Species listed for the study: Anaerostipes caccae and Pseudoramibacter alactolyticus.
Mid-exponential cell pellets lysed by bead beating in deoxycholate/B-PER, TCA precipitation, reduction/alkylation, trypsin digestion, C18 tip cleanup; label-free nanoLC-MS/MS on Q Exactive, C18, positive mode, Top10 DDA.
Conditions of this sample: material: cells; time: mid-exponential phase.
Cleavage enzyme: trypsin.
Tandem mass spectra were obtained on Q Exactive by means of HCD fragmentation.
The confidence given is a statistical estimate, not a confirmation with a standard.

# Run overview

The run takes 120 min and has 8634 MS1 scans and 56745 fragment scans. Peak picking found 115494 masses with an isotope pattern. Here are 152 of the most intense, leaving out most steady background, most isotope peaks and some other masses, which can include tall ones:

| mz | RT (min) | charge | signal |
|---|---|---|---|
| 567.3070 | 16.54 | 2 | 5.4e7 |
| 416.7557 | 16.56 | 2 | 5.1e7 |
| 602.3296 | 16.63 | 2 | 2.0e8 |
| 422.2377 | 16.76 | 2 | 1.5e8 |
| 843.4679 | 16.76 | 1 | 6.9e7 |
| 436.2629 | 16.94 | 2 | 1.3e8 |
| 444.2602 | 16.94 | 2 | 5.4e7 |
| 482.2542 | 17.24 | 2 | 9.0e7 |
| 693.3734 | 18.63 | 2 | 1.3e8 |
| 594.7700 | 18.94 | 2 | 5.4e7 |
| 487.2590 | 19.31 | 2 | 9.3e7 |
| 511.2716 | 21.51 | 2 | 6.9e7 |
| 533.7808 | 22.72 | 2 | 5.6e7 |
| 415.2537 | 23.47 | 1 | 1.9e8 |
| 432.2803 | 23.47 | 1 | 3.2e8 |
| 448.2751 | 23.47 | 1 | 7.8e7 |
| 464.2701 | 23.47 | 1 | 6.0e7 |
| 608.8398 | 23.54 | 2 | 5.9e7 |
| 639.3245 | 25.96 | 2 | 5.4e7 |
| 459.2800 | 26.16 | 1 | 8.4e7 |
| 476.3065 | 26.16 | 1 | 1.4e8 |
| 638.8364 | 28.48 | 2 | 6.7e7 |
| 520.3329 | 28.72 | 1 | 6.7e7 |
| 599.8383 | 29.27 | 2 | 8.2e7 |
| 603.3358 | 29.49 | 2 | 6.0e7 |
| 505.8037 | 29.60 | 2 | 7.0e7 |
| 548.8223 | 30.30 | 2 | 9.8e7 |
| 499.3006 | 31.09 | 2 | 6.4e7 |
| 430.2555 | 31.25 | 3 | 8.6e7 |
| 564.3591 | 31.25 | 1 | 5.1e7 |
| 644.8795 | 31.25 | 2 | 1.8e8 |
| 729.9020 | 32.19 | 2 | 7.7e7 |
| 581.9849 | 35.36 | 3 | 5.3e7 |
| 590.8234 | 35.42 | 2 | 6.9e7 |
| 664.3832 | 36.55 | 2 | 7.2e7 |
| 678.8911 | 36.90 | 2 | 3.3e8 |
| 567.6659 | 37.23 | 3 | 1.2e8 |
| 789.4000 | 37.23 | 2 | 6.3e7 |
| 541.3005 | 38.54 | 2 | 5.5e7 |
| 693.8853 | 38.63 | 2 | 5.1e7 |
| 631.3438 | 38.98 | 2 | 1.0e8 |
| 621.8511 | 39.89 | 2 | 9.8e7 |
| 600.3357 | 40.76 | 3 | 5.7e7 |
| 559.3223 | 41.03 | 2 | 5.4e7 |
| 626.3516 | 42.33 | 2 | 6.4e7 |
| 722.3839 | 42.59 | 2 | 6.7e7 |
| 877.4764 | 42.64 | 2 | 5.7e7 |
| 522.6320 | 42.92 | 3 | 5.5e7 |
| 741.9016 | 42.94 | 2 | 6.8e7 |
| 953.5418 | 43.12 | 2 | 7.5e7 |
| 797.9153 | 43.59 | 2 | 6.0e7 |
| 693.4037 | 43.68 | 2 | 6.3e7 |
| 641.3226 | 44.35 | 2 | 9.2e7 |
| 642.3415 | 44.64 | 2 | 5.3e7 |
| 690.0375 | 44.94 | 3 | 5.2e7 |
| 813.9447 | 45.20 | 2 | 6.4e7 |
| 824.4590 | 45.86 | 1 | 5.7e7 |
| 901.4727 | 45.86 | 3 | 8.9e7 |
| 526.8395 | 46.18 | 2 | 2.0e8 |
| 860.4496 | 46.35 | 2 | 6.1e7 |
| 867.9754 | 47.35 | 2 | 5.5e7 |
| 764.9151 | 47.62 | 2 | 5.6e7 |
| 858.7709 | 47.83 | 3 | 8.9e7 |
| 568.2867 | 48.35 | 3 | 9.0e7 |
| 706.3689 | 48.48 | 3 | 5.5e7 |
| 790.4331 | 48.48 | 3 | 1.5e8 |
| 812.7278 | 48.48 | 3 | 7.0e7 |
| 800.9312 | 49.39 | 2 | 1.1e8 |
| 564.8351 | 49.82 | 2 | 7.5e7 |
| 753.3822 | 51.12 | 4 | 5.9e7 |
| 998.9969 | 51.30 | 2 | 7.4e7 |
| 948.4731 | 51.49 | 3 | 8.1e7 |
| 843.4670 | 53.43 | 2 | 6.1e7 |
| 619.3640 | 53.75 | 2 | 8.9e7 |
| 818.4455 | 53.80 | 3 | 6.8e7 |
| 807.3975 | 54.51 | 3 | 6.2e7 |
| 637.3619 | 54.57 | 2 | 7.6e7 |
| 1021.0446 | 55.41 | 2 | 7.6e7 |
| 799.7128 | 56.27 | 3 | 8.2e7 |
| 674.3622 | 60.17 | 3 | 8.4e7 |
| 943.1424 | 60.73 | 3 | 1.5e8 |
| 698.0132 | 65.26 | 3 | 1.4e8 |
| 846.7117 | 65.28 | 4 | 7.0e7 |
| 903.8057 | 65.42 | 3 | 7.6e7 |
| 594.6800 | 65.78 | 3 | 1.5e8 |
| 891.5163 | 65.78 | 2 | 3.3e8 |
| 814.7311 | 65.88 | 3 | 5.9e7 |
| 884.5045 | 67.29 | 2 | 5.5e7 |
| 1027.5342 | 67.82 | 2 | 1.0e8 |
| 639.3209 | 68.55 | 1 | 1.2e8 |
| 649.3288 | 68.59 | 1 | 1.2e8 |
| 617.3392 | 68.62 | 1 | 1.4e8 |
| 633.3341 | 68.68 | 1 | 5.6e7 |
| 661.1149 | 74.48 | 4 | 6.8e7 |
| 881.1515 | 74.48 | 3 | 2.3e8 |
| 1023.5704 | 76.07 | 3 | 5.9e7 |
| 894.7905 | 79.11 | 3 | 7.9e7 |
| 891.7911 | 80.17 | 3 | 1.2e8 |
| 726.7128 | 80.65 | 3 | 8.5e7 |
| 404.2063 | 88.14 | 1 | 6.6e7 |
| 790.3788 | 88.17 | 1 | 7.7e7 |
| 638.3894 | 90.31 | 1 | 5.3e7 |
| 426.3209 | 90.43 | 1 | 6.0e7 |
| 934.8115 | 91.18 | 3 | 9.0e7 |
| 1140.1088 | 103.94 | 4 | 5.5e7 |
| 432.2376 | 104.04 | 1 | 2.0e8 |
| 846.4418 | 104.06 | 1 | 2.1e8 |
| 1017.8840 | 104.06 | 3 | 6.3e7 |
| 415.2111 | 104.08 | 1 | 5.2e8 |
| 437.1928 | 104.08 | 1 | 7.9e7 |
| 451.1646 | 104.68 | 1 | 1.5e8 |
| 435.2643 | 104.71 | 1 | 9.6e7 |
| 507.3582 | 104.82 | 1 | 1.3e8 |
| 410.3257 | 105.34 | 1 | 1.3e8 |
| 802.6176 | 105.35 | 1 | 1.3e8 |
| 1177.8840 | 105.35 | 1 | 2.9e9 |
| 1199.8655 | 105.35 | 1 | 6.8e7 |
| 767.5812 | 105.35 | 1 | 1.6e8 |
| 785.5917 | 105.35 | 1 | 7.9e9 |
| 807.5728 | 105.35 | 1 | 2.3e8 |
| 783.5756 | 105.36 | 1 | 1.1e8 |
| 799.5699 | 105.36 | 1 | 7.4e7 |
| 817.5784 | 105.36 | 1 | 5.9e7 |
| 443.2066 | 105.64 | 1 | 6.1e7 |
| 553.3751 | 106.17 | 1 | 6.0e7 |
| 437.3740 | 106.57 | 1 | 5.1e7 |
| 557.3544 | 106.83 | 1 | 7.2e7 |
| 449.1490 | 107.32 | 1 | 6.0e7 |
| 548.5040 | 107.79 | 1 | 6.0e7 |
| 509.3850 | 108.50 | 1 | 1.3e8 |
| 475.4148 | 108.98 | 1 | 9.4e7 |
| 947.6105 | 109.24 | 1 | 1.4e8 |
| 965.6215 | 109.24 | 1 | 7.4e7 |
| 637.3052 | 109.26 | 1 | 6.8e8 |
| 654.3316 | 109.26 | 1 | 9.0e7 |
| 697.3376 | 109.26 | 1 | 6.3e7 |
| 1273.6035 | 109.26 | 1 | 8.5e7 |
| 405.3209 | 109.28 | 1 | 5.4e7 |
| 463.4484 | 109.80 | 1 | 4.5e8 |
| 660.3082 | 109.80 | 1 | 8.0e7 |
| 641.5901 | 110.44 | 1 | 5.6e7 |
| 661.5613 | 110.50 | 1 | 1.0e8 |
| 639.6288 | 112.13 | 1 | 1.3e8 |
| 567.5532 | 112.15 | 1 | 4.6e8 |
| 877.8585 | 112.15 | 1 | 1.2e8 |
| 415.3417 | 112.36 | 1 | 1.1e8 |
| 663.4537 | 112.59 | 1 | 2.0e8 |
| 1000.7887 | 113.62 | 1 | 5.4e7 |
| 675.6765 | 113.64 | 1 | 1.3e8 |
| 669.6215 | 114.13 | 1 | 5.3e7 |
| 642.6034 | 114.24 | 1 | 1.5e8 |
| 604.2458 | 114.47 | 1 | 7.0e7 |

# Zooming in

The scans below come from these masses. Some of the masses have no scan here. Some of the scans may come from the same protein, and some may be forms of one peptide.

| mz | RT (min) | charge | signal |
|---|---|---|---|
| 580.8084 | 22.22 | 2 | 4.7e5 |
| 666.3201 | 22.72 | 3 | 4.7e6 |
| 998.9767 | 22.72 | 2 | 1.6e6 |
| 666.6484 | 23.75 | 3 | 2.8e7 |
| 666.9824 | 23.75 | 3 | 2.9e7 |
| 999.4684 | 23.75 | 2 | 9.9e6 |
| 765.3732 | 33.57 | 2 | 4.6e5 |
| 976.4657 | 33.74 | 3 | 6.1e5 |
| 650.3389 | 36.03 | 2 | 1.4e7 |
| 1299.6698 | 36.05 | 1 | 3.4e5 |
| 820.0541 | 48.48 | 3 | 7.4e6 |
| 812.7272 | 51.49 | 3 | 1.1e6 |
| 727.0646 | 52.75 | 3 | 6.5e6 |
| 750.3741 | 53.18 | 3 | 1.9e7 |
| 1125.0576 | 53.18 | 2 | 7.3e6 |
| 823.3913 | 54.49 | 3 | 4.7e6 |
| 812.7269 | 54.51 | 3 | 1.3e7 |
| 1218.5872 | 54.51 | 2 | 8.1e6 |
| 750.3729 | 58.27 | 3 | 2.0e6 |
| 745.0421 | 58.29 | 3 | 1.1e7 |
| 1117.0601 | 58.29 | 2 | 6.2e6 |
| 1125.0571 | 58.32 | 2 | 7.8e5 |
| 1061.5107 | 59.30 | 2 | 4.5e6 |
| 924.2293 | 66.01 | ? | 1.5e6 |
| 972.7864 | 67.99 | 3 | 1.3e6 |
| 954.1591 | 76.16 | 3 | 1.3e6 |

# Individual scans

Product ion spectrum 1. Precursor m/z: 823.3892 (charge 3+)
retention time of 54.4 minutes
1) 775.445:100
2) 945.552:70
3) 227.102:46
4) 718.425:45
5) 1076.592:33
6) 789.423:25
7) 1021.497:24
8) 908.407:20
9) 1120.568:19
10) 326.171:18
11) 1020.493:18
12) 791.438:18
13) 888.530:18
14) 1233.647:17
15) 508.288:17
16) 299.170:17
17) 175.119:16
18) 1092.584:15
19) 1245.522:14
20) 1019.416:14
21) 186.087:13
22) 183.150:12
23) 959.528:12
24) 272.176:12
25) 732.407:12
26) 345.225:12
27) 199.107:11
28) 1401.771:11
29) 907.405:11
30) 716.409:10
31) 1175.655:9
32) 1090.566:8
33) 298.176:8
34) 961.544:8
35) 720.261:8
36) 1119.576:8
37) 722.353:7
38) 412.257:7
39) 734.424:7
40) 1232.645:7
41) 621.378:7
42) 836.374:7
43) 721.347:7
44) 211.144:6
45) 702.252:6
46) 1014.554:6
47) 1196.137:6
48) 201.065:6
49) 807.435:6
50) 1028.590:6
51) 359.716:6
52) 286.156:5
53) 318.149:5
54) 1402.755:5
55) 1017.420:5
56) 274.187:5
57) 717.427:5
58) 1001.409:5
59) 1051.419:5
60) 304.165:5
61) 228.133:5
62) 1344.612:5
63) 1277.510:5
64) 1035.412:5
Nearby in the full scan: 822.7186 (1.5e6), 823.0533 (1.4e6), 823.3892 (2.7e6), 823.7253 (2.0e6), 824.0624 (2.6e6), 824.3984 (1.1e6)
Candidate: W(+31.99)IGGTSAGC(+57.02)EPEVM(+15.99)GLGPIYAVR
Certainty: leaning
Close rivals: W(+31.99)IGGTSAGC(+57.02)EP(+15.99)EVMGLGPIYAVR - doubtful
The site of the modification is ambiguous.
Identified fragments, assuming the first: 175.119 y1+, 274.187 y2+, 345.225 y3+, 508.288 y4+, 621.378 y5+, 718.425 y6+, 359.716 y6++, 775.445 y7+, 888.530 y8+, 945.552 y9+, 1092.584 y10+, 1051.419 b10+, 1277.510 b12+, 1028.590 y10-CH4SO+, 304.165 a2+, 228.133 internal IGG, 318.149 internal M(+15.99)GL, 326.171 internal PEV

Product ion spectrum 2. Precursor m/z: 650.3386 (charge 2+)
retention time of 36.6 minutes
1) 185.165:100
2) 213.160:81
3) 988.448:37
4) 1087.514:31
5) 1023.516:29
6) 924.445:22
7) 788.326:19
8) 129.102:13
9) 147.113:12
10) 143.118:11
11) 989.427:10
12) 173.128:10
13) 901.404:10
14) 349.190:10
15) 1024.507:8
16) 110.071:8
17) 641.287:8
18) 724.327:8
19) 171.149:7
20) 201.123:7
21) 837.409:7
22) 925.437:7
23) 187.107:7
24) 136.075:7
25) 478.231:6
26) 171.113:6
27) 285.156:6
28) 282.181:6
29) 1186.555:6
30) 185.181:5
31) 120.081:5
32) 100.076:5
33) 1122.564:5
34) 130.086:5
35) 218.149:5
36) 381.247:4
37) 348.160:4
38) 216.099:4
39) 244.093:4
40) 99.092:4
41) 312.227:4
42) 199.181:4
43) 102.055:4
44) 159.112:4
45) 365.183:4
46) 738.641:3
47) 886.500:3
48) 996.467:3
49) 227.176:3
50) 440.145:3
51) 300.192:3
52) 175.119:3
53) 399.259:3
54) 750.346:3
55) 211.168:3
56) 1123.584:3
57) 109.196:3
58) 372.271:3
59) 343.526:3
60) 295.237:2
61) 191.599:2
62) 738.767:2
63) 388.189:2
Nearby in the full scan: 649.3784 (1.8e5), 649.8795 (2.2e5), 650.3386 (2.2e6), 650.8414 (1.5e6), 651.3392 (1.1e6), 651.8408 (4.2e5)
Candidate: IVVSLM(+15.99)YEMAK
Certainty: confident
Identified fragments: 147.113 y1+, 218.149 y2+, 349.190 y3+, 478.231 y4+, 641.287 y5+, 788.326 y6+, 901.404 y7+, 988.448 y8+, 1087.514 y9+, 213.160 b2+, 312.227 b3+, 399.259 b4+, 129.102 y1-H2O+, 130.086 y1-NH3+, 201.123 y2-NH3+, 724.327 y6-CH4SO+, 924.445 y8-CH4SO+, 1023.516 y9-CH4SO+, 381.247 b4-H2O+, 185.165 a2+, 159.112 internal VS-CO, 187.107 internal VS, 282.181 internal VSL-H2O, 300.192 internal VSL, 348.160 internal SLM(+15.99), 440.145 internal M(+15.99)YE, 102.055 imm(E), 136.075 imm(Y)

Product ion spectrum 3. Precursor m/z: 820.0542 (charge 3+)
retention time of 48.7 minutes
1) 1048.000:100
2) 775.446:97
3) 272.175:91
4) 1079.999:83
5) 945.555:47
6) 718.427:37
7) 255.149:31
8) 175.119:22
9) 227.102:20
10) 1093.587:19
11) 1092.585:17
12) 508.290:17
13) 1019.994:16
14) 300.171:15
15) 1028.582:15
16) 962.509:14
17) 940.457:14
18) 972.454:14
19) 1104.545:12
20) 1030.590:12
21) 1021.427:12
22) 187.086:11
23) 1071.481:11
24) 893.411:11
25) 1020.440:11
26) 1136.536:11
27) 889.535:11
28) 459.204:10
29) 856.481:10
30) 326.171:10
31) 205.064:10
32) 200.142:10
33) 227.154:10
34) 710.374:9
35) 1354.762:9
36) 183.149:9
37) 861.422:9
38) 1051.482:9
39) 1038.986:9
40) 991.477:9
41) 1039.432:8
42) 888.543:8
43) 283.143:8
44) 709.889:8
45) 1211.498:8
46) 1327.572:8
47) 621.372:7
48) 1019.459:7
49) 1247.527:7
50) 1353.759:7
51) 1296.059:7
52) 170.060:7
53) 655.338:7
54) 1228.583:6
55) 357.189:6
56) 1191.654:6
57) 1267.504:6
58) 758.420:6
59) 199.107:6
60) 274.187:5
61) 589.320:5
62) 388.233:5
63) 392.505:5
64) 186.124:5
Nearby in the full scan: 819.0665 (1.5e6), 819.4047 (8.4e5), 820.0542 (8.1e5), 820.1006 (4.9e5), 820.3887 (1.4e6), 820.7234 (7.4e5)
Candidate: WIGGTSAGC(+57.02)EPEVM(+15.99)GLGPIYAVR with a sodium ion in place of a proton (+21.982 Da) (unlocalised)
Certainty: fairly confident
Identified fragments: 175.119 y1+, 274.187 y2+, 508.290 y4+, 621.372 y5+, 718.427 y6+, 775.446 y7+, 388.233 y7++, 888.543 y8+, 945.555 y9+, 1092.585 y10+, 1191.654 y11+, 893.411 y16++, 972.454 y18++, 1051.482 y20++, 1079.999 y21++, 1136.536 y22++, 300.171 b2+, 357.189 b3+, 1267.504 b12+, 758.420 y7-NH3+, 1028.582 y10-CH4SO+, 1353.759 y13-CH4SO+, 861.422 y16-CH4SO++, 940.457 y18-CH4SO++, 1048.000 y21-CH4SO++, 1071.481 y21-NH3++, 1104.545 y22-CH4SO++, 272.175 a2+, 199.107 internal PE-CO, 205.064 internal M(+15.99)G, 227.102 internal PE, 326.171 internal PEV, 1093.587 y10+ isotope, 1354.762 y13-CH4SO+ isotope

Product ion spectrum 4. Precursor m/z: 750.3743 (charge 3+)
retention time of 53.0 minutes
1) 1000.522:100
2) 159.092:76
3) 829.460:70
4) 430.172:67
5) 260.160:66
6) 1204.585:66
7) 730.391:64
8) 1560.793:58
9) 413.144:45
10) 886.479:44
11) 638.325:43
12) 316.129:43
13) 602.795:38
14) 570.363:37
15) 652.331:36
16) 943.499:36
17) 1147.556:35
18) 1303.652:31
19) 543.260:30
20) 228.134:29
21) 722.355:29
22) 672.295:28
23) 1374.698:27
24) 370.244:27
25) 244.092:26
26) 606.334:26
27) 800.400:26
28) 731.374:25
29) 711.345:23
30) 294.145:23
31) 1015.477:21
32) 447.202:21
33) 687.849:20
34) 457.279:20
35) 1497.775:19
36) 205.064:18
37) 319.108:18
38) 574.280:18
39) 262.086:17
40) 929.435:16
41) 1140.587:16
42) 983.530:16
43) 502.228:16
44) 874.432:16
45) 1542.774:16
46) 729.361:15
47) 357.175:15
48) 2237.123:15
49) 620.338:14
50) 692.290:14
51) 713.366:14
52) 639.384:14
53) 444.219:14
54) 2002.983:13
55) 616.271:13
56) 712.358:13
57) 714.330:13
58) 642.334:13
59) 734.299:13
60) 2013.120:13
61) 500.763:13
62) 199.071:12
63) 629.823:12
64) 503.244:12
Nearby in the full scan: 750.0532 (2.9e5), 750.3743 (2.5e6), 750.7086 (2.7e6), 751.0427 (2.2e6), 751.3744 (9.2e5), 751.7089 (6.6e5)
Candidate: KGLASLC(+57.02)VGGGM(+15.99)GVASVWENLQ
Certainty: confident
Identified fragments: 260.160 y2+, 503.244 y4+, 370.244 b4+, 457.279 b5+, 570.363 b6+, 730.391 b7+, 829.460 b8+, 886.479 b9+, 943.499 b10+, 1000.522 b11+, 500.763 b11++, 1147.556 b12+, 574.280 b12++, 1204.585 b13+, 602.795 b13++, 1303.652 b14+, 652.331 b14++, 1374.698 b15+, 687.849 b15++, 731.374 b16++, 1560.793 b17+, 357.175 y3-NH3+, 672.295 y5-NH3+, 929.435 y8-NH3+, 713.366 b7-NH3+, 1140.587 b13-CH4SO+, 722.355 b16-H2O++, 1542.774 b17-H2O+, 205.064 internal GM(+15.99), 228.134 internal NL, 244.092 internal EN, 262.086 internal GGM(+15.99), 316.129 internal WE, 319.108 internal GGGM(+15.99), 430.172 internal WEN, 502.228 internal SVWE, 543.260 internal WENL, 159.092 imm(W)

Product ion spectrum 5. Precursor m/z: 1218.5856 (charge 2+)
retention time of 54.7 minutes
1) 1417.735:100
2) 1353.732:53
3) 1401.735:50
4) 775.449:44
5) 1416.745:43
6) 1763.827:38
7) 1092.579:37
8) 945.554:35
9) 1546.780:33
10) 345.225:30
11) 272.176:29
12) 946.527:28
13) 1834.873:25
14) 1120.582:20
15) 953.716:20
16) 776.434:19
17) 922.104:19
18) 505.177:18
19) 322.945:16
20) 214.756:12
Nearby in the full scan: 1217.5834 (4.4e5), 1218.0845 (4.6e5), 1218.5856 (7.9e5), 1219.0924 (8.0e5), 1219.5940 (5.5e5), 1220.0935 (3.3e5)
Relative to scan 3, the neutral mass is about 21.98 Da lighter. Shared peaks include that scan's y7+, y9+ and y10+.
Candidate: WIGGTSAGC(+57.02)EPEVM(+15.99)GLGPIYAVR
Certainty: fairly confident
Identified fragments: 345.225 y3+, 775.449 y7+, 945.554 y9+, 1092.579 y10+, 1417.735 y13+, 1546.780 y14+, 1763.827 y16+, 1834.873 y17+, 272.176 a2+

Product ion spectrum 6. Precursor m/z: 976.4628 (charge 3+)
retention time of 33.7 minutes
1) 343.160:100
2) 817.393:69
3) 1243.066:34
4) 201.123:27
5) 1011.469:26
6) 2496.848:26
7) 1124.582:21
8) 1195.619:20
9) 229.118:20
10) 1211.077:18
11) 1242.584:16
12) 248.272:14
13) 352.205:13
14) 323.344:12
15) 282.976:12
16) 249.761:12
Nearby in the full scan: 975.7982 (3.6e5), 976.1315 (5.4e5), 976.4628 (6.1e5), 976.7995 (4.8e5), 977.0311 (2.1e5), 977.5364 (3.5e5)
Candidate: DLNVPM(+15.99)DKC(+57.02)NVN(+0.98)GSGIALGHPVGC(+57.02)TGAR as its M+1 isotope
Certainty: tentative
Close rivals: DLNVPM(+15.99)DKC(+57.02)NVNGSGIALGHPVGC(+57.02)TGAR as its M+2 isotope - doubtful; DLNVPM(+15.99)DKC(+57.02)N(+0.98)VNGSGIALGHPVGC(+57.02)TGAR as its M+1 isotope - doubtful
The extra dalton could be deamidation or an isotope peak.
Identified fragments, assuming the first: 817.393 y8+, 1011.469 y10+, 1124.582 y11+, 1195.619 y12+, 1243.066 y24++, 229.118 b2+, 343.160 b3+, 1211.077 y24-CH4SO++, 201.123 a2+

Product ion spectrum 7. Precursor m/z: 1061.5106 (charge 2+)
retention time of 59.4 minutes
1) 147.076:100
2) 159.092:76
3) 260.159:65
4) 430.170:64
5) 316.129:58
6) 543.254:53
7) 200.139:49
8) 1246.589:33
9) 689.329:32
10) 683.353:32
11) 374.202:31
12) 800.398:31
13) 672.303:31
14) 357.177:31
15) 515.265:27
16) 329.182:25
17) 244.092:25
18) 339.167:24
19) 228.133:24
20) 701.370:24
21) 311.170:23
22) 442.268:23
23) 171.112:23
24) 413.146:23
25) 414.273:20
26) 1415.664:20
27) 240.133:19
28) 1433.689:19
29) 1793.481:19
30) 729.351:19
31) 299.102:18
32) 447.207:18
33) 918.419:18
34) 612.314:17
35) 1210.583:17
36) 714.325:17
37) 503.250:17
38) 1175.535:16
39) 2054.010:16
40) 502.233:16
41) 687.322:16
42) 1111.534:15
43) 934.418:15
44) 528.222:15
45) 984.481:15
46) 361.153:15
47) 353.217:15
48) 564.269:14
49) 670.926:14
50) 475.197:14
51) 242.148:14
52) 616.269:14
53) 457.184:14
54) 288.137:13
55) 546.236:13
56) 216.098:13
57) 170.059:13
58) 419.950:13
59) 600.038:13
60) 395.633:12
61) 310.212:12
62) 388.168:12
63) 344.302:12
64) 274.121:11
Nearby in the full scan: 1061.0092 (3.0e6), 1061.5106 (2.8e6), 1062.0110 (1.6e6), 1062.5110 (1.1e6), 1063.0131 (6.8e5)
Candidate: GLASLC(+57.02)VGGGM(+15.99)GVASVWENLQ as its M+1 isotope
Certainty: confident
Identified fragments: 147.076 y1+, 260.159 y2+, 374.202 y3+, 503.250 y4+, 689.329 y5+, 171.112 b2+, 242.148 b3+, 329.182 b4+, 442.268 b5+, 701.370 b7+, 1175.535 b13+, 1246.589 b14+, 357.177 y3-NH3+, 672.303 y5-NH3+, 311.170 b4-H2O+, 683.353 b7-H2O+, 414.273 a5+, 228.133 internal GVA, 361.153 internal SLC(+57.02), 430.170 internal WEN, 502.233 internal SVWE, 543.254 internal WENL, 159.092 imm(W)

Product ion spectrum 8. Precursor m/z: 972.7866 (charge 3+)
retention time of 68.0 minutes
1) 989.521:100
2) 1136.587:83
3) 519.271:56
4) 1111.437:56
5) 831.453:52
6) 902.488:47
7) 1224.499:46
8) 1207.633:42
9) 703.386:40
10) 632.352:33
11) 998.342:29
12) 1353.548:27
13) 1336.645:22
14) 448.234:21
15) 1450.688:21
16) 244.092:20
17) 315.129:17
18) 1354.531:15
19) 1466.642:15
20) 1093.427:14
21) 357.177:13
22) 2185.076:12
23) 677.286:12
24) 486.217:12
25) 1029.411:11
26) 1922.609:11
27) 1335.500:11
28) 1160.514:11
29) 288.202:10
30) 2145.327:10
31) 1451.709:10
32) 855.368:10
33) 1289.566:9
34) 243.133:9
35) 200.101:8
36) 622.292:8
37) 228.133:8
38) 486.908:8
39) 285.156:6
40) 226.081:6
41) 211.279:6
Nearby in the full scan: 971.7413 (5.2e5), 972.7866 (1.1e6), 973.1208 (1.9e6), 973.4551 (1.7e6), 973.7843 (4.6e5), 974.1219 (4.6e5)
Candidate: TGLSM(+15.99)DDM(+15.99)DLIELNEAFSAQALAC(+57.02)IR
Certainty: confident
Identified fragments: 288.202 y2+, 448.234 y3+, 519.271 y4+, 632.352 y5+, 703.386 y6+, 831.453 y7+, 902.488 y8+, 989.521 y9+, 1136.587 y10+, 1207.633 y11+, 1336.645 y12+, 1450.688 y13+, 998.342 b9+, 1111.437 b10+, 1224.499 b11+, 1353.548 b12+, 1466.642 b13+, 1093.427 b10-H2O+, 1160.514 b11-CH4SO+, 200.101 internal AQ, 226.081 internal NE-H2O, 228.133 internal LN, 243.133 internal IE, 244.092 internal NE, 315.129 internal NEA, 357.177 internal ELN, 486.217 internal ELNE

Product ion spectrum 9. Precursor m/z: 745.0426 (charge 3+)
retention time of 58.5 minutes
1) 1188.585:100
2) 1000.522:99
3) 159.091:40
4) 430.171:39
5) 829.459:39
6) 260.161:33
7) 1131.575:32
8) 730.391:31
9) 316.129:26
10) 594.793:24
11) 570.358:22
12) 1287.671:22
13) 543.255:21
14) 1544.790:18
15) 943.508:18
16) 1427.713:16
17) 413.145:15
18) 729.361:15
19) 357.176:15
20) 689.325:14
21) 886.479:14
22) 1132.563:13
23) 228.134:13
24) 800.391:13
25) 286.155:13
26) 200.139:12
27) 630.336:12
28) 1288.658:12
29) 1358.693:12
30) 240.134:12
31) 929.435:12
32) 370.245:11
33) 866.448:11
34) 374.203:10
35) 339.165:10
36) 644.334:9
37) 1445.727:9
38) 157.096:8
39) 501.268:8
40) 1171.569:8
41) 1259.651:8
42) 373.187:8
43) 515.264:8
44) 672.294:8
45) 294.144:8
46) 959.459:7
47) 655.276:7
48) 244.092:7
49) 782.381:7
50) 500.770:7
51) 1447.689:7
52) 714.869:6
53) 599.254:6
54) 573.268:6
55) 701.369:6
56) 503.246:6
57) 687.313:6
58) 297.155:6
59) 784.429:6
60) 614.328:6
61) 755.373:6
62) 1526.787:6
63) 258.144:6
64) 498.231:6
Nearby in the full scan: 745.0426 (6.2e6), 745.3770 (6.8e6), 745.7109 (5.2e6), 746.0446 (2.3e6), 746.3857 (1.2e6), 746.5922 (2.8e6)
Relative to scan 4, the neutral mass is about 16.00 Da lighter. The peaks in common include that scan's b7+, b8+, b9+, b10+, b11+, b11++, y2+ and y4+. Moved by the same mass, divided by the ion's charge: that scan's b12+ to 1131.575, b13+ to 1188.585, b13++ to 594.793, b14++ to 644.334, b15+ to 1358.693.
Candidate: KGLASLC(+57.02)VGGGMGVASVWENLQ
Certainty: confident
Identified fragments: 260.161 y2+, 374.203 y3+, 503.246 y4+, 689.325 y5+, 370.245 b4+, 570.358 b6+, 730.391 b7+, 829.459 b8+, 886.479 b9+, 943.508 b10+, 1000.522 b11+, 500.770 b11++, 1131.575 b12+, 1188.585 b13+, 594.793 b13++, 644.334 b14++, 1358.693 b15+, 1445.727 b16+, 1544.790 b17+, 357.176 y3-NH3+, 672.294 y5-NH3+, 929.435 y8-NH3+, 1171.569 b13-NH3+, 1427.713 b16-H2O+, 1526.787 b17-H2O+, 157.096 internal VG, 200.139 internal NL-CO, 228.134 internal NL, 240.134 internal VAS-H2O, 244.092 internal EN, 258.144 internal VAS, 286.155 internal VW, 316.129 internal WE, 373.187 internal LC(+57.02)V, 430.171 internal WEN, 543.255 internal WENL, 159.091 imm(W), 501.268 b11++ isotope

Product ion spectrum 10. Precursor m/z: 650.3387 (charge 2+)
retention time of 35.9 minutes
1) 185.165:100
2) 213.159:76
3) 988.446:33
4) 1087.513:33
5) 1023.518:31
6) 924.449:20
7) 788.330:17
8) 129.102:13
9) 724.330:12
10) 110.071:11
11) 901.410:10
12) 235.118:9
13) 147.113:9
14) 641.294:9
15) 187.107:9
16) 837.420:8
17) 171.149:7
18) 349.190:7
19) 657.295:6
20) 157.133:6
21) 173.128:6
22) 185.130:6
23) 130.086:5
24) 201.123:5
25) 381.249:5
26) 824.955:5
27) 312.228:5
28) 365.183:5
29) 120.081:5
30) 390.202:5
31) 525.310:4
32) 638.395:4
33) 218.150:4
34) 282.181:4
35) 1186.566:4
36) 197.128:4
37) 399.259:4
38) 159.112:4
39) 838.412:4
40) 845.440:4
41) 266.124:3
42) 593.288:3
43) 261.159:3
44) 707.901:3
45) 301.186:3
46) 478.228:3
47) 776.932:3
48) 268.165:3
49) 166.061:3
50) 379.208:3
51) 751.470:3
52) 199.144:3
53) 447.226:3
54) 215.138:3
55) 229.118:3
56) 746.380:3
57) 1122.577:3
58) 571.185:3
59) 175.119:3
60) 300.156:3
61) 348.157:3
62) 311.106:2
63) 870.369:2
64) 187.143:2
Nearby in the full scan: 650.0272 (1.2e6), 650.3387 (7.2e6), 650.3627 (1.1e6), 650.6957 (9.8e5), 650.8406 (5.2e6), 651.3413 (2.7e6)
Same precursor as scan 2. Recurring here: scan 2's y2+, y3+, y4+, y5+, y6+, y7+, y8+ and y9+.
Candidate: IVVSLM(+15.99)YEMAK
Certainty: fairly confident
Identified fragments: 147.113 y1+, 218.150 y2+, 349.190 y3+, 478.228 y4+, 641.294 y5+, 788.330 y6+, 901.410 y7+, 988.446 y8+, 1087.513 y9+, 213.159 b2+, 312.228 b3+, 399.259 b4+, 129.102 y1-H2O+, 130.086 y1-NH3+, 201.123 y2-NH3+, 724.330 y6-CH4SO+, 837.420 y7-CH4SO+, 924.449 y8-CH4SO+, 1023.518 y9-CH4SO+, 1122.577 y10-CH4SO+, 381.249 b4-H2O+, 185.165 a2+, 159.112 internal VS-CO, 171.149 internal VV-CO, 187.107 internal VS, 199.144 internal VV, 311.106 internal M(+15.99)Y, 348.157 internal SLM(+15.99), 447.226 internal VSLM(+15.99), 571.185 internal M(+15.99)YEM

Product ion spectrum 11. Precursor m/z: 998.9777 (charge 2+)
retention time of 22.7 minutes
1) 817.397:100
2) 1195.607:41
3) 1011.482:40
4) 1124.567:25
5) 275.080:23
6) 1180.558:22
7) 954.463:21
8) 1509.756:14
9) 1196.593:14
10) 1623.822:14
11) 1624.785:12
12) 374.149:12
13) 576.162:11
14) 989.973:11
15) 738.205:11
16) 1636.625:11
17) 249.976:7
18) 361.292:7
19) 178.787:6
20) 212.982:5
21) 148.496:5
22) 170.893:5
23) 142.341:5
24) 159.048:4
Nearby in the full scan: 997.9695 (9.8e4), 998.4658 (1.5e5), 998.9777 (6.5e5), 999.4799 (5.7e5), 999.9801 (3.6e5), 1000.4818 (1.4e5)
Candidate: C(+57.02)NVNGSGIALGHPVGC(+57.02)TGAR
Certainty: fairly confident
Identified fragments: 817.397 y8+, 954.463 y9+, 1011.482 y10+, 1124.567 y11+, 1195.607 y12+, 1509.756 y16+, 1623.822 y17+, 275.080 b2+, 374.149 b3+, 1180.558 b12+, 989.973 prec-H2O++

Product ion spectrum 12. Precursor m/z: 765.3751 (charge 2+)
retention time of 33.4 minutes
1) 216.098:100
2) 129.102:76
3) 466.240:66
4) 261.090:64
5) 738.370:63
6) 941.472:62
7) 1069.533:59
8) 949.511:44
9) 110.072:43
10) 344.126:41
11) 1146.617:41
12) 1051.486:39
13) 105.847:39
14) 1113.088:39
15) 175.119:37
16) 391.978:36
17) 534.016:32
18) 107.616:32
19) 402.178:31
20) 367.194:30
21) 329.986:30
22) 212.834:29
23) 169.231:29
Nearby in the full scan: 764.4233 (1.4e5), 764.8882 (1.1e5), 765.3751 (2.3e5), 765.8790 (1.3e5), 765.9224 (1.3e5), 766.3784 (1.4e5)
Candidate: METVQTNFIYQR
Certainty: fairly confident
Identified fragments: 175.119 y1+, 466.240 y3+, 941.472 y7+, 1069.533 y8+, 261.090 b2+, 344.126 b3-H2O+

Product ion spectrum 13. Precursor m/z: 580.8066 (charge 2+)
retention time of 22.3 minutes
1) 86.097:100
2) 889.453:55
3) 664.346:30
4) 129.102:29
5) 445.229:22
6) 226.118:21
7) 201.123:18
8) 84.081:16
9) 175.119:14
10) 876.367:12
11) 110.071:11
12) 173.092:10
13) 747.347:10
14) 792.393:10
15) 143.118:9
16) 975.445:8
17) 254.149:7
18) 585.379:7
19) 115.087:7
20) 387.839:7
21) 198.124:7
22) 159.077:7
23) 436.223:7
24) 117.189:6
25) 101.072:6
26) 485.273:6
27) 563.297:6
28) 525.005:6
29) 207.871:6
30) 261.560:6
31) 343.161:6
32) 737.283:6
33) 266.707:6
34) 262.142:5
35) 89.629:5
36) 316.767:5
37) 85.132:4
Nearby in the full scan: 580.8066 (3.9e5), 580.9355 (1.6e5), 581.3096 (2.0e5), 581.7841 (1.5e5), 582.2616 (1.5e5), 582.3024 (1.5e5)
Candidate: ASIPQTMAVSR
Certainty: confident
Identified fragments: 175.119 y1+, 563.297 y5+, 664.346 y6+, 792.393 y7+, 889.453 y8+, 445.229 y8++, 159.077 b2+, 436.223 y8-H2O++, 254.149 b3-H2O+, 198.124 internal PQ-CO, 201.123 internal SI, 226.118 internal PQ, 86.097 imm(L/I), 101.072 imm(Q)

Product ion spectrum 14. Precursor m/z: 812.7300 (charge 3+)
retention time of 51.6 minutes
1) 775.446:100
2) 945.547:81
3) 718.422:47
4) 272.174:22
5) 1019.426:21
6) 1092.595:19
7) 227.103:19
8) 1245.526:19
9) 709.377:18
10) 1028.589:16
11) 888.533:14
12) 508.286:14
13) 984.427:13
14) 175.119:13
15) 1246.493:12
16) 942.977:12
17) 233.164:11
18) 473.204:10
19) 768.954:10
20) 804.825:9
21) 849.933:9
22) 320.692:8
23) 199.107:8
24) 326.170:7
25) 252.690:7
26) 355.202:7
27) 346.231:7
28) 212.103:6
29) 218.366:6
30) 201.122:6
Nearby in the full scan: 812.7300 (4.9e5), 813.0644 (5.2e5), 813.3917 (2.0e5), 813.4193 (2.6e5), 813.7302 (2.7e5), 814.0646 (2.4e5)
The same neutral mass as scan 5, in a different charge state, but 3 min earlier. Recurring here: that scan's y7+, y9+ and y10+.
Candidate: WIGGTSAGC(+57.02)EPEVM(+15.99)GLGPIYAVR
Certainty: fairly confident
Identified fragments: 175.119 y1+, 508.286 y4+, 718.422 y6+, 775.446 y7+, 888.533 y8+, 945.547 y9+, 1092.595 y10+, 709.377 y13++, 1019.426 b10+, 1245.526 b12+, 1028.589 y10-CH4SO+, 272.174 a2+, 199.107 internal EP-CO, 227.103 internal EP, 326.170 internal PEV, 473.204 internal PEVM(+15.99)

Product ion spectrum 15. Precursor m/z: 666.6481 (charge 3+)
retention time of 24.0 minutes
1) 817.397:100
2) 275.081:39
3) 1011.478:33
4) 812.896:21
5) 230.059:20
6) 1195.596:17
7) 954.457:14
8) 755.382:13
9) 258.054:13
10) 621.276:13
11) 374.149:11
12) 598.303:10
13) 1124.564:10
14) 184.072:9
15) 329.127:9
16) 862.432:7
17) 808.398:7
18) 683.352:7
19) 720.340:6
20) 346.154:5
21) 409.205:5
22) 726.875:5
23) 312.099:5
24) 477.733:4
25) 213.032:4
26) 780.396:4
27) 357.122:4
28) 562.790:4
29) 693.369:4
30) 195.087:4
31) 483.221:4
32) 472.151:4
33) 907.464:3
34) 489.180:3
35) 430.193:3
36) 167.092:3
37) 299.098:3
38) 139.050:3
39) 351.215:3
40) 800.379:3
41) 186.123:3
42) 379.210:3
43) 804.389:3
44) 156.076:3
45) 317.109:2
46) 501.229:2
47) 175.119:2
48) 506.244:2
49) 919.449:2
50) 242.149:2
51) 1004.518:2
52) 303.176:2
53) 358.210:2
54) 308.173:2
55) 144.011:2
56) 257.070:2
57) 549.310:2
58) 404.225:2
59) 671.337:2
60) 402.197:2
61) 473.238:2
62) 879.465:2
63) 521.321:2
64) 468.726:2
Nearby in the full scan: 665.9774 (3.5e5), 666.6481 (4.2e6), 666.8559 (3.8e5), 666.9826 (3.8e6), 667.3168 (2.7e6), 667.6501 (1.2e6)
Against scan 11, the neutral mass is about 0.98 Da heavier. Shared peaks include scan 11's b2+, b3+, y8+, y9+, y10+, y11+ and y12+.
Candidate: C(+57.02)NVN(+0.98)GSGIALGHPVGC(+57.02)TGAR
Certainty: confident
Identified fragments: 175.119 y1+, 303.176 y3+, 404.225 y4+, 621.276 y6+, 720.340 y7+, 817.397 y8+, 409.205 y8++, 954.457 y9+, 477.733 y9++, 1011.478 y10+, 506.244 y10++, 1124.564 y11+, 562.790 y11++, 1195.596 y12+, 598.303 y12++, 683.352 y14++, 726.875 y15++, 755.382 y16++, 812.896 y17++, 862.432 y18++, 919.449 y19++, 275.081 b2+, 374.149 b3+, 489.180 b4+, 800.379 y8-NH3+, 468.726 y9-H2O++, 804.389 y17-NH3++, 257.070 b2-H2O+, 258.054 b2-NH3+, 357.122 b3-NH3+, 472.151 b4-NH3+, 346.154 a3+, 167.092 internal GH-CO, 195.087 internal GH, 242.149 internal GIA, 308.173 internal LGH, 317.109 internal N(+0.98)GSG, 379.210 internal ALGH

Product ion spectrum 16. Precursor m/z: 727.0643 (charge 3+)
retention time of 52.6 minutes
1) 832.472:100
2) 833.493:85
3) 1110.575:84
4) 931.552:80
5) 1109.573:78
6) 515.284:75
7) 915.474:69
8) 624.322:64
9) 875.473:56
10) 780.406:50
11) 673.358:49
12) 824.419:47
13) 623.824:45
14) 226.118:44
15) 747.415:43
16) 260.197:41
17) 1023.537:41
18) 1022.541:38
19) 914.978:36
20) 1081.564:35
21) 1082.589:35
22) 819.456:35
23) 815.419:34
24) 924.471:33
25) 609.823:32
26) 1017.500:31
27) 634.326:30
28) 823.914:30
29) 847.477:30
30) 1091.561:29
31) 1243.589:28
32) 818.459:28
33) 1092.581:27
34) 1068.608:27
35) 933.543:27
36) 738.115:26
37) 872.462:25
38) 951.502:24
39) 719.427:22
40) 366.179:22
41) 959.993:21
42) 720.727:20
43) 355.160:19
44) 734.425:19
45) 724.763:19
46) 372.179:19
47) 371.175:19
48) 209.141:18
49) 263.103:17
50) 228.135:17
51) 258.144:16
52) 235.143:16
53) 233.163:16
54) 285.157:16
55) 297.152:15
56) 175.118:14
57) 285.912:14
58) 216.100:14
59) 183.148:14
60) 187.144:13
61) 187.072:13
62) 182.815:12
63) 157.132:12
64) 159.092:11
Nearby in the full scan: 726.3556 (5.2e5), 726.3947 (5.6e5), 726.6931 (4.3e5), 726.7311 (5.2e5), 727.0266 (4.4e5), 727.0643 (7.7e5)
Candidate: unknown

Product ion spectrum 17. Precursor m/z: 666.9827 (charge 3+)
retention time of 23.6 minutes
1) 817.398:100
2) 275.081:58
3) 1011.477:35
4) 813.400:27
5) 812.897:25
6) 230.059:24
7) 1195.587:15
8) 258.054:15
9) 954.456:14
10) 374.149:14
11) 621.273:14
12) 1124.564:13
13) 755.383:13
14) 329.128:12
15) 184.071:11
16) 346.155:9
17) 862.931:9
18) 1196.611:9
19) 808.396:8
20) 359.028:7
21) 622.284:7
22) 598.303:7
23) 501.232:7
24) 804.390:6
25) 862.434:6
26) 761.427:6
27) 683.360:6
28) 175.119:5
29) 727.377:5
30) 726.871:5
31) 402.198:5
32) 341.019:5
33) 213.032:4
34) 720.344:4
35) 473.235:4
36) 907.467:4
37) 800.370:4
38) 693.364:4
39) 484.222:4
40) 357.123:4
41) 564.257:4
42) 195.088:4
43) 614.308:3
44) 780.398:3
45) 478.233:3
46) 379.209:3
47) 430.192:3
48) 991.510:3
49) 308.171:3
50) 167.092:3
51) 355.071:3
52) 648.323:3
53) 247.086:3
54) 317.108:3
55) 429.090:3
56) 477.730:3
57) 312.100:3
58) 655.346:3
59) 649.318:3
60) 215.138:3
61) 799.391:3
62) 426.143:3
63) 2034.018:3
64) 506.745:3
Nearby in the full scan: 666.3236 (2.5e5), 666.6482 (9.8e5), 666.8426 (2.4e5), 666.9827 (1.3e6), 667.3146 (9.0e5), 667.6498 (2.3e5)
Candidate: C(+57.02)NVN(+0.98)GSGIALGHPVGC(+57.02)TGAR as its M+1 isotope
Certainty: fairly confident
Identified fragments: 175.119 y1+, 564.257 y5+, 621.273 y6+, 720.344 y7+, 817.398 y8+, 954.456 y9+, 477.730 y9++, 1011.477 y10+, 1124.564 y11+, 1195.587 y12+, 598.303 y12++, 683.360 y14++, 726.871 y15++, 755.383 y16++, 812.897 y17++, 862.434 y18++, 275.081 b2+, 374.149 b3+, 799.391 y8-H2O+, 800.370 y8-NH3+, 258.054 b2-NH3+, 357.123 b3-NH3+, 247.086 a2+, 346.155 a3+, 167.092 internal GH-CO, 195.088 internal GH, 308.171 internal LGH, 317.108 internal N(+0.98)GSG, 379.209 internal ALGH, 478.233 y9++ isotope, 727.377 y15++ isotope, 813.400 y17++ isotope, 862.931 y18++ isotope

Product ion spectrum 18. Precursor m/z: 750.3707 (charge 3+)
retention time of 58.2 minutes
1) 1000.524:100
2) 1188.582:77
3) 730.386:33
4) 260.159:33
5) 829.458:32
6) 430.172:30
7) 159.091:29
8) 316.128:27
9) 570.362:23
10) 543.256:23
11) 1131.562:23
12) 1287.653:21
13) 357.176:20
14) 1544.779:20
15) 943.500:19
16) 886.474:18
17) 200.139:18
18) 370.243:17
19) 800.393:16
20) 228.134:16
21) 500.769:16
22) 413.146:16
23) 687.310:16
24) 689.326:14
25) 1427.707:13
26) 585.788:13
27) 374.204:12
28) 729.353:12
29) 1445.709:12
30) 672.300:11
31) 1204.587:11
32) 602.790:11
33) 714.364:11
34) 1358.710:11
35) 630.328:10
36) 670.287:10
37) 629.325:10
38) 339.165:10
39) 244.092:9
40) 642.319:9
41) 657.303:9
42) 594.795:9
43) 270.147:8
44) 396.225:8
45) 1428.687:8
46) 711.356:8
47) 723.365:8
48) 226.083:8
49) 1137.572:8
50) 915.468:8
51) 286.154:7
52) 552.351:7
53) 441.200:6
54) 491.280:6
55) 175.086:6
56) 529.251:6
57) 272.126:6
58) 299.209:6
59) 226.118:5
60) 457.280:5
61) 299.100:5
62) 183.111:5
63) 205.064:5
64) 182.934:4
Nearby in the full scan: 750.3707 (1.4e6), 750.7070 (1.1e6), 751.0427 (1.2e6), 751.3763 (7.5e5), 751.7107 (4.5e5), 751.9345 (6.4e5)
Same precursor as scan 4, but 5 min later. A modification may sit on another residue here, which would move the fragments between the two sites. Shared peaks include that scan's b6+, b7+, b8+, b9+, b10+, b11+, b11++ and y2+.
Candidate: KGLASLC(+57.02)VGGGMGVASVW(+15.99)ENLQ
Certainty: confident
Identified fragments: 260.159 y2+, 374.204 y3+, 299.209 b3+, 370.243 b4+, 457.280 b5+, 570.362 b6+, 730.386 b7+, 829.458 b8+, 886.474 b9+, 943.500 b10+, 1000.524 b11+, 500.769 b11++, 1131.562 b12+, 1188.582 b13+, 594.795 b13++, 1287.653 b14+, 1445.709 b16+, 723.365 b16++, 1544.779 b17+, 357.176 y3-NH3+, 687.310 y5-H2O+, 552.351 b6-H2O+, 585.788 b13-H2O++, 1427.707 b16-H2O+, 1428.687 b16-NH3+, 714.364 b16-H2O++, 200.139 internal NL-CO, 226.083 internal EN-H2O, 228.134 internal NL, 244.092 internal EN, 159.091 imm(W)

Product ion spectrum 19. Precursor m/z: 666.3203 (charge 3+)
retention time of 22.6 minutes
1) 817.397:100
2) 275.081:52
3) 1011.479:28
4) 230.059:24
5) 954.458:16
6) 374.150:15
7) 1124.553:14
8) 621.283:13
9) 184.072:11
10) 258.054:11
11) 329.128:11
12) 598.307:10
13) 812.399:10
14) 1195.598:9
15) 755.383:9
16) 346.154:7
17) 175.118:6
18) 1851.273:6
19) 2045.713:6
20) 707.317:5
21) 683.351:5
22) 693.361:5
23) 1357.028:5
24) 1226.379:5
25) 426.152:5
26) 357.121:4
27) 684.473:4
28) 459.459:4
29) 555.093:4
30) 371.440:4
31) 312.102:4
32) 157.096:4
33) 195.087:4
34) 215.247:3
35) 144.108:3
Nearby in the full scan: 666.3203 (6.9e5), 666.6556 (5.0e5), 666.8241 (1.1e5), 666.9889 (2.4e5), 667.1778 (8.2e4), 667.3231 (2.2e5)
Same neutral mass as scan 11, in a different charge state and at about the same time. The peaks in common include scan 11's b2+, b3+, y8+, y9+, y10+, y11+ and y12+.
Candidate: C(+57.02)NVNGSGIALGHPVGC(+57.02)TGAR
Certainty: confident
Identified fragments: 175.118 y1+, 621.283 y6+, 817.397 y8+, 954.458 y9+, 1011.479 y10+, 1124.553 y11+, 1195.598 y12+, 598.307 y12++, 683.351 y14++, 755.383 y16++, 812.399 y17++, 275.081 b2+, 374.150 b3+, 258.054 b2-NH3+, 357.121 b3-NH3+, 346.154 a3+, 157.096 internal VG, 195.087 internal GH

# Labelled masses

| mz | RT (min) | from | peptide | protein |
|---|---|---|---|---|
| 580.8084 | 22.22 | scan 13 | ASIPQTMAVSR | Uncharacterized protein (E6MEW2) |
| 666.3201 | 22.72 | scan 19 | C(+57.02)NVNGSGIALGHPVGC(+57.02)TGAR | Acetyl-CoA acetyltransferase (E6MHW2) |
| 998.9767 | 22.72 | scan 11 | C(+57.02)NVNGSGIALGHPVGC(+57.02)TGAR | Acetyl-CoA acetyltransferase (E6MHW2) |
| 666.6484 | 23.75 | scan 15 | C(+57.02)NVN(+0.98)GSGIALGHPVGC(+57.02)TGAR | Acetyl-CoA acetyltransferase (E6MHW2) |
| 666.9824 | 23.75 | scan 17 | C(+57.02)NVN(+0.98)GSGIALGHPVGC(+57.02)TGAR as its M+1 isotope | Acetyl-CoA acetyltransferase (E6MHW2) |
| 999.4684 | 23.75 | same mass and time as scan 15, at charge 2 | C(+57.02)NVN(+0.98)GSGIALGHPVGC(+57.02)TGAR | Acetyl-CoA acetyltransferase (E6MHW2) |
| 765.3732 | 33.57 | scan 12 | METVQTNFIYQR | Uncharacterized protein (E6MEW2) |
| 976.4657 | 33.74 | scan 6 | DLNVPM(+15.99)DKC(+57.02)NVN(+0.98)GSGIALGHPVGC(+57.02)TGAR as its M+1 isotope (uncertain) | Acetyl-CoA acetyltransferase (E6MHW2) |
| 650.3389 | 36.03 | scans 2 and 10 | IVVSLM(+15.99)YEMAK | Acetyl-CoA acetyltransferase (E6MHW2) |
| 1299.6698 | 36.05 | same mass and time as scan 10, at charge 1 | IVVSLM(+15.99)YEMAK | Acetyl-CoA acetyltransferase (E6MHW2) |
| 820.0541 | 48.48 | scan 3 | WIGGTSAGC(+57.02)EPEVM(+15.99)GLGPIYAVR, carrying a sodium ion in place of a proton (+21.982 Da) at an undetermined site | Acetyl-CoA acetyltransferase (E6MHW2) |
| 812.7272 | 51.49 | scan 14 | WIGGTSAGC(+57.02)EPEVM(+15.99)GLGPIYAVR | Acetyl-CoA acetyltransferase (E6MHW2) |
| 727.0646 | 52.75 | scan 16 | unassigned | - |
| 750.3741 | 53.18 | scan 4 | KGLASLC(+57.02)VGGGM(+15.99)GVASVWENLQ | Acetyl-CoA acetyltransferase (E6MHW2) |
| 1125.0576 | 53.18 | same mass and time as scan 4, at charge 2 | KGLASLC(+57.02)VGGGM(+15.99)GVASVWENLQ | Acetyl-CoA acetyltransferase (E6MHW2) |
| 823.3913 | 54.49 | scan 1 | W(+31.99)IGGTSAGC(+57.02)EPEVM(+15.99)GLGPIYAVR (uncertain) | Acetyl-CoA acetyltransferase (E6MHW2), if the peptide is right |
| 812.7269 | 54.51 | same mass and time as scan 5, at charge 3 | WIGGTSAGC(+57.02)EPEVM(+15.99)GLGPIYAVR | Acetyl-CoA acetyltransferase (E6MHW2) |
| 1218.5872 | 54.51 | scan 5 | WIGGTSAGC(+57.02)EPEVM(+15.99)GLGPIYAVR | Acetyl-CoA acetyltransferase (E6MHW2) |
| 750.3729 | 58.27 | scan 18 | KGLASLC(+57.02)VGGGMGVASVW(+15.99)ENLQ | Acetyl-CoA acetyltransferase (E6MHW2) |
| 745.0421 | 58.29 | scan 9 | KGLASLC(+57.02)VGGGMGVASVWENLQ | Acetyl-CoA acetyltransferase (E6MHW2) |
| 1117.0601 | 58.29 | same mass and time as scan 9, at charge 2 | KGLASLC(+57.02)VGGGMGVASVWENLQ | Acetyl-CoA acetyltransferase (E6MHW2) |
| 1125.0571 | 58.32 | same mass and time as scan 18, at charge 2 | KGLASLC(+57.02)VGGGMGVASVW(+15.99)ENLQ | Acetyl-CoA acetyltransferase (E6MHW2) |
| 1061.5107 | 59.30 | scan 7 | GLASLC(+57.02)VGGGM(+15.99)GVASVWENLQ as its M+1 isotope | Acetyl-CoA acetyltransferase (E6MHW2) |
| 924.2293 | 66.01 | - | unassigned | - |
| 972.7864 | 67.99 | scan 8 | TGLSM(+15.99)DDM(+15.99)DLIELNEAFSAQALAC(+57.02)IR | Acetyl-CoA acetyltransferase (E6MHW2) |
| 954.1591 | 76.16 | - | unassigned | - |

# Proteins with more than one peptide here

- Scans 2, 3, 4, 5, 6, 7, 8, 9, 10, 11, 14, 15, 17, 18 and 19: 7 peptides of Acetyl-CoA acetyltransferase (HMP0721_1667, E6MHW2). These scans cover residues 281-303, 309-373 and 378-399 of its 399 residues. Scan 1 may belong here too.
- Scans 12 and 13: 2 peptides of Uncharacterized protein (HMP0721_0545, E6MEW2). These scans cover residues 1-12 and 89-99 of its 166 residues.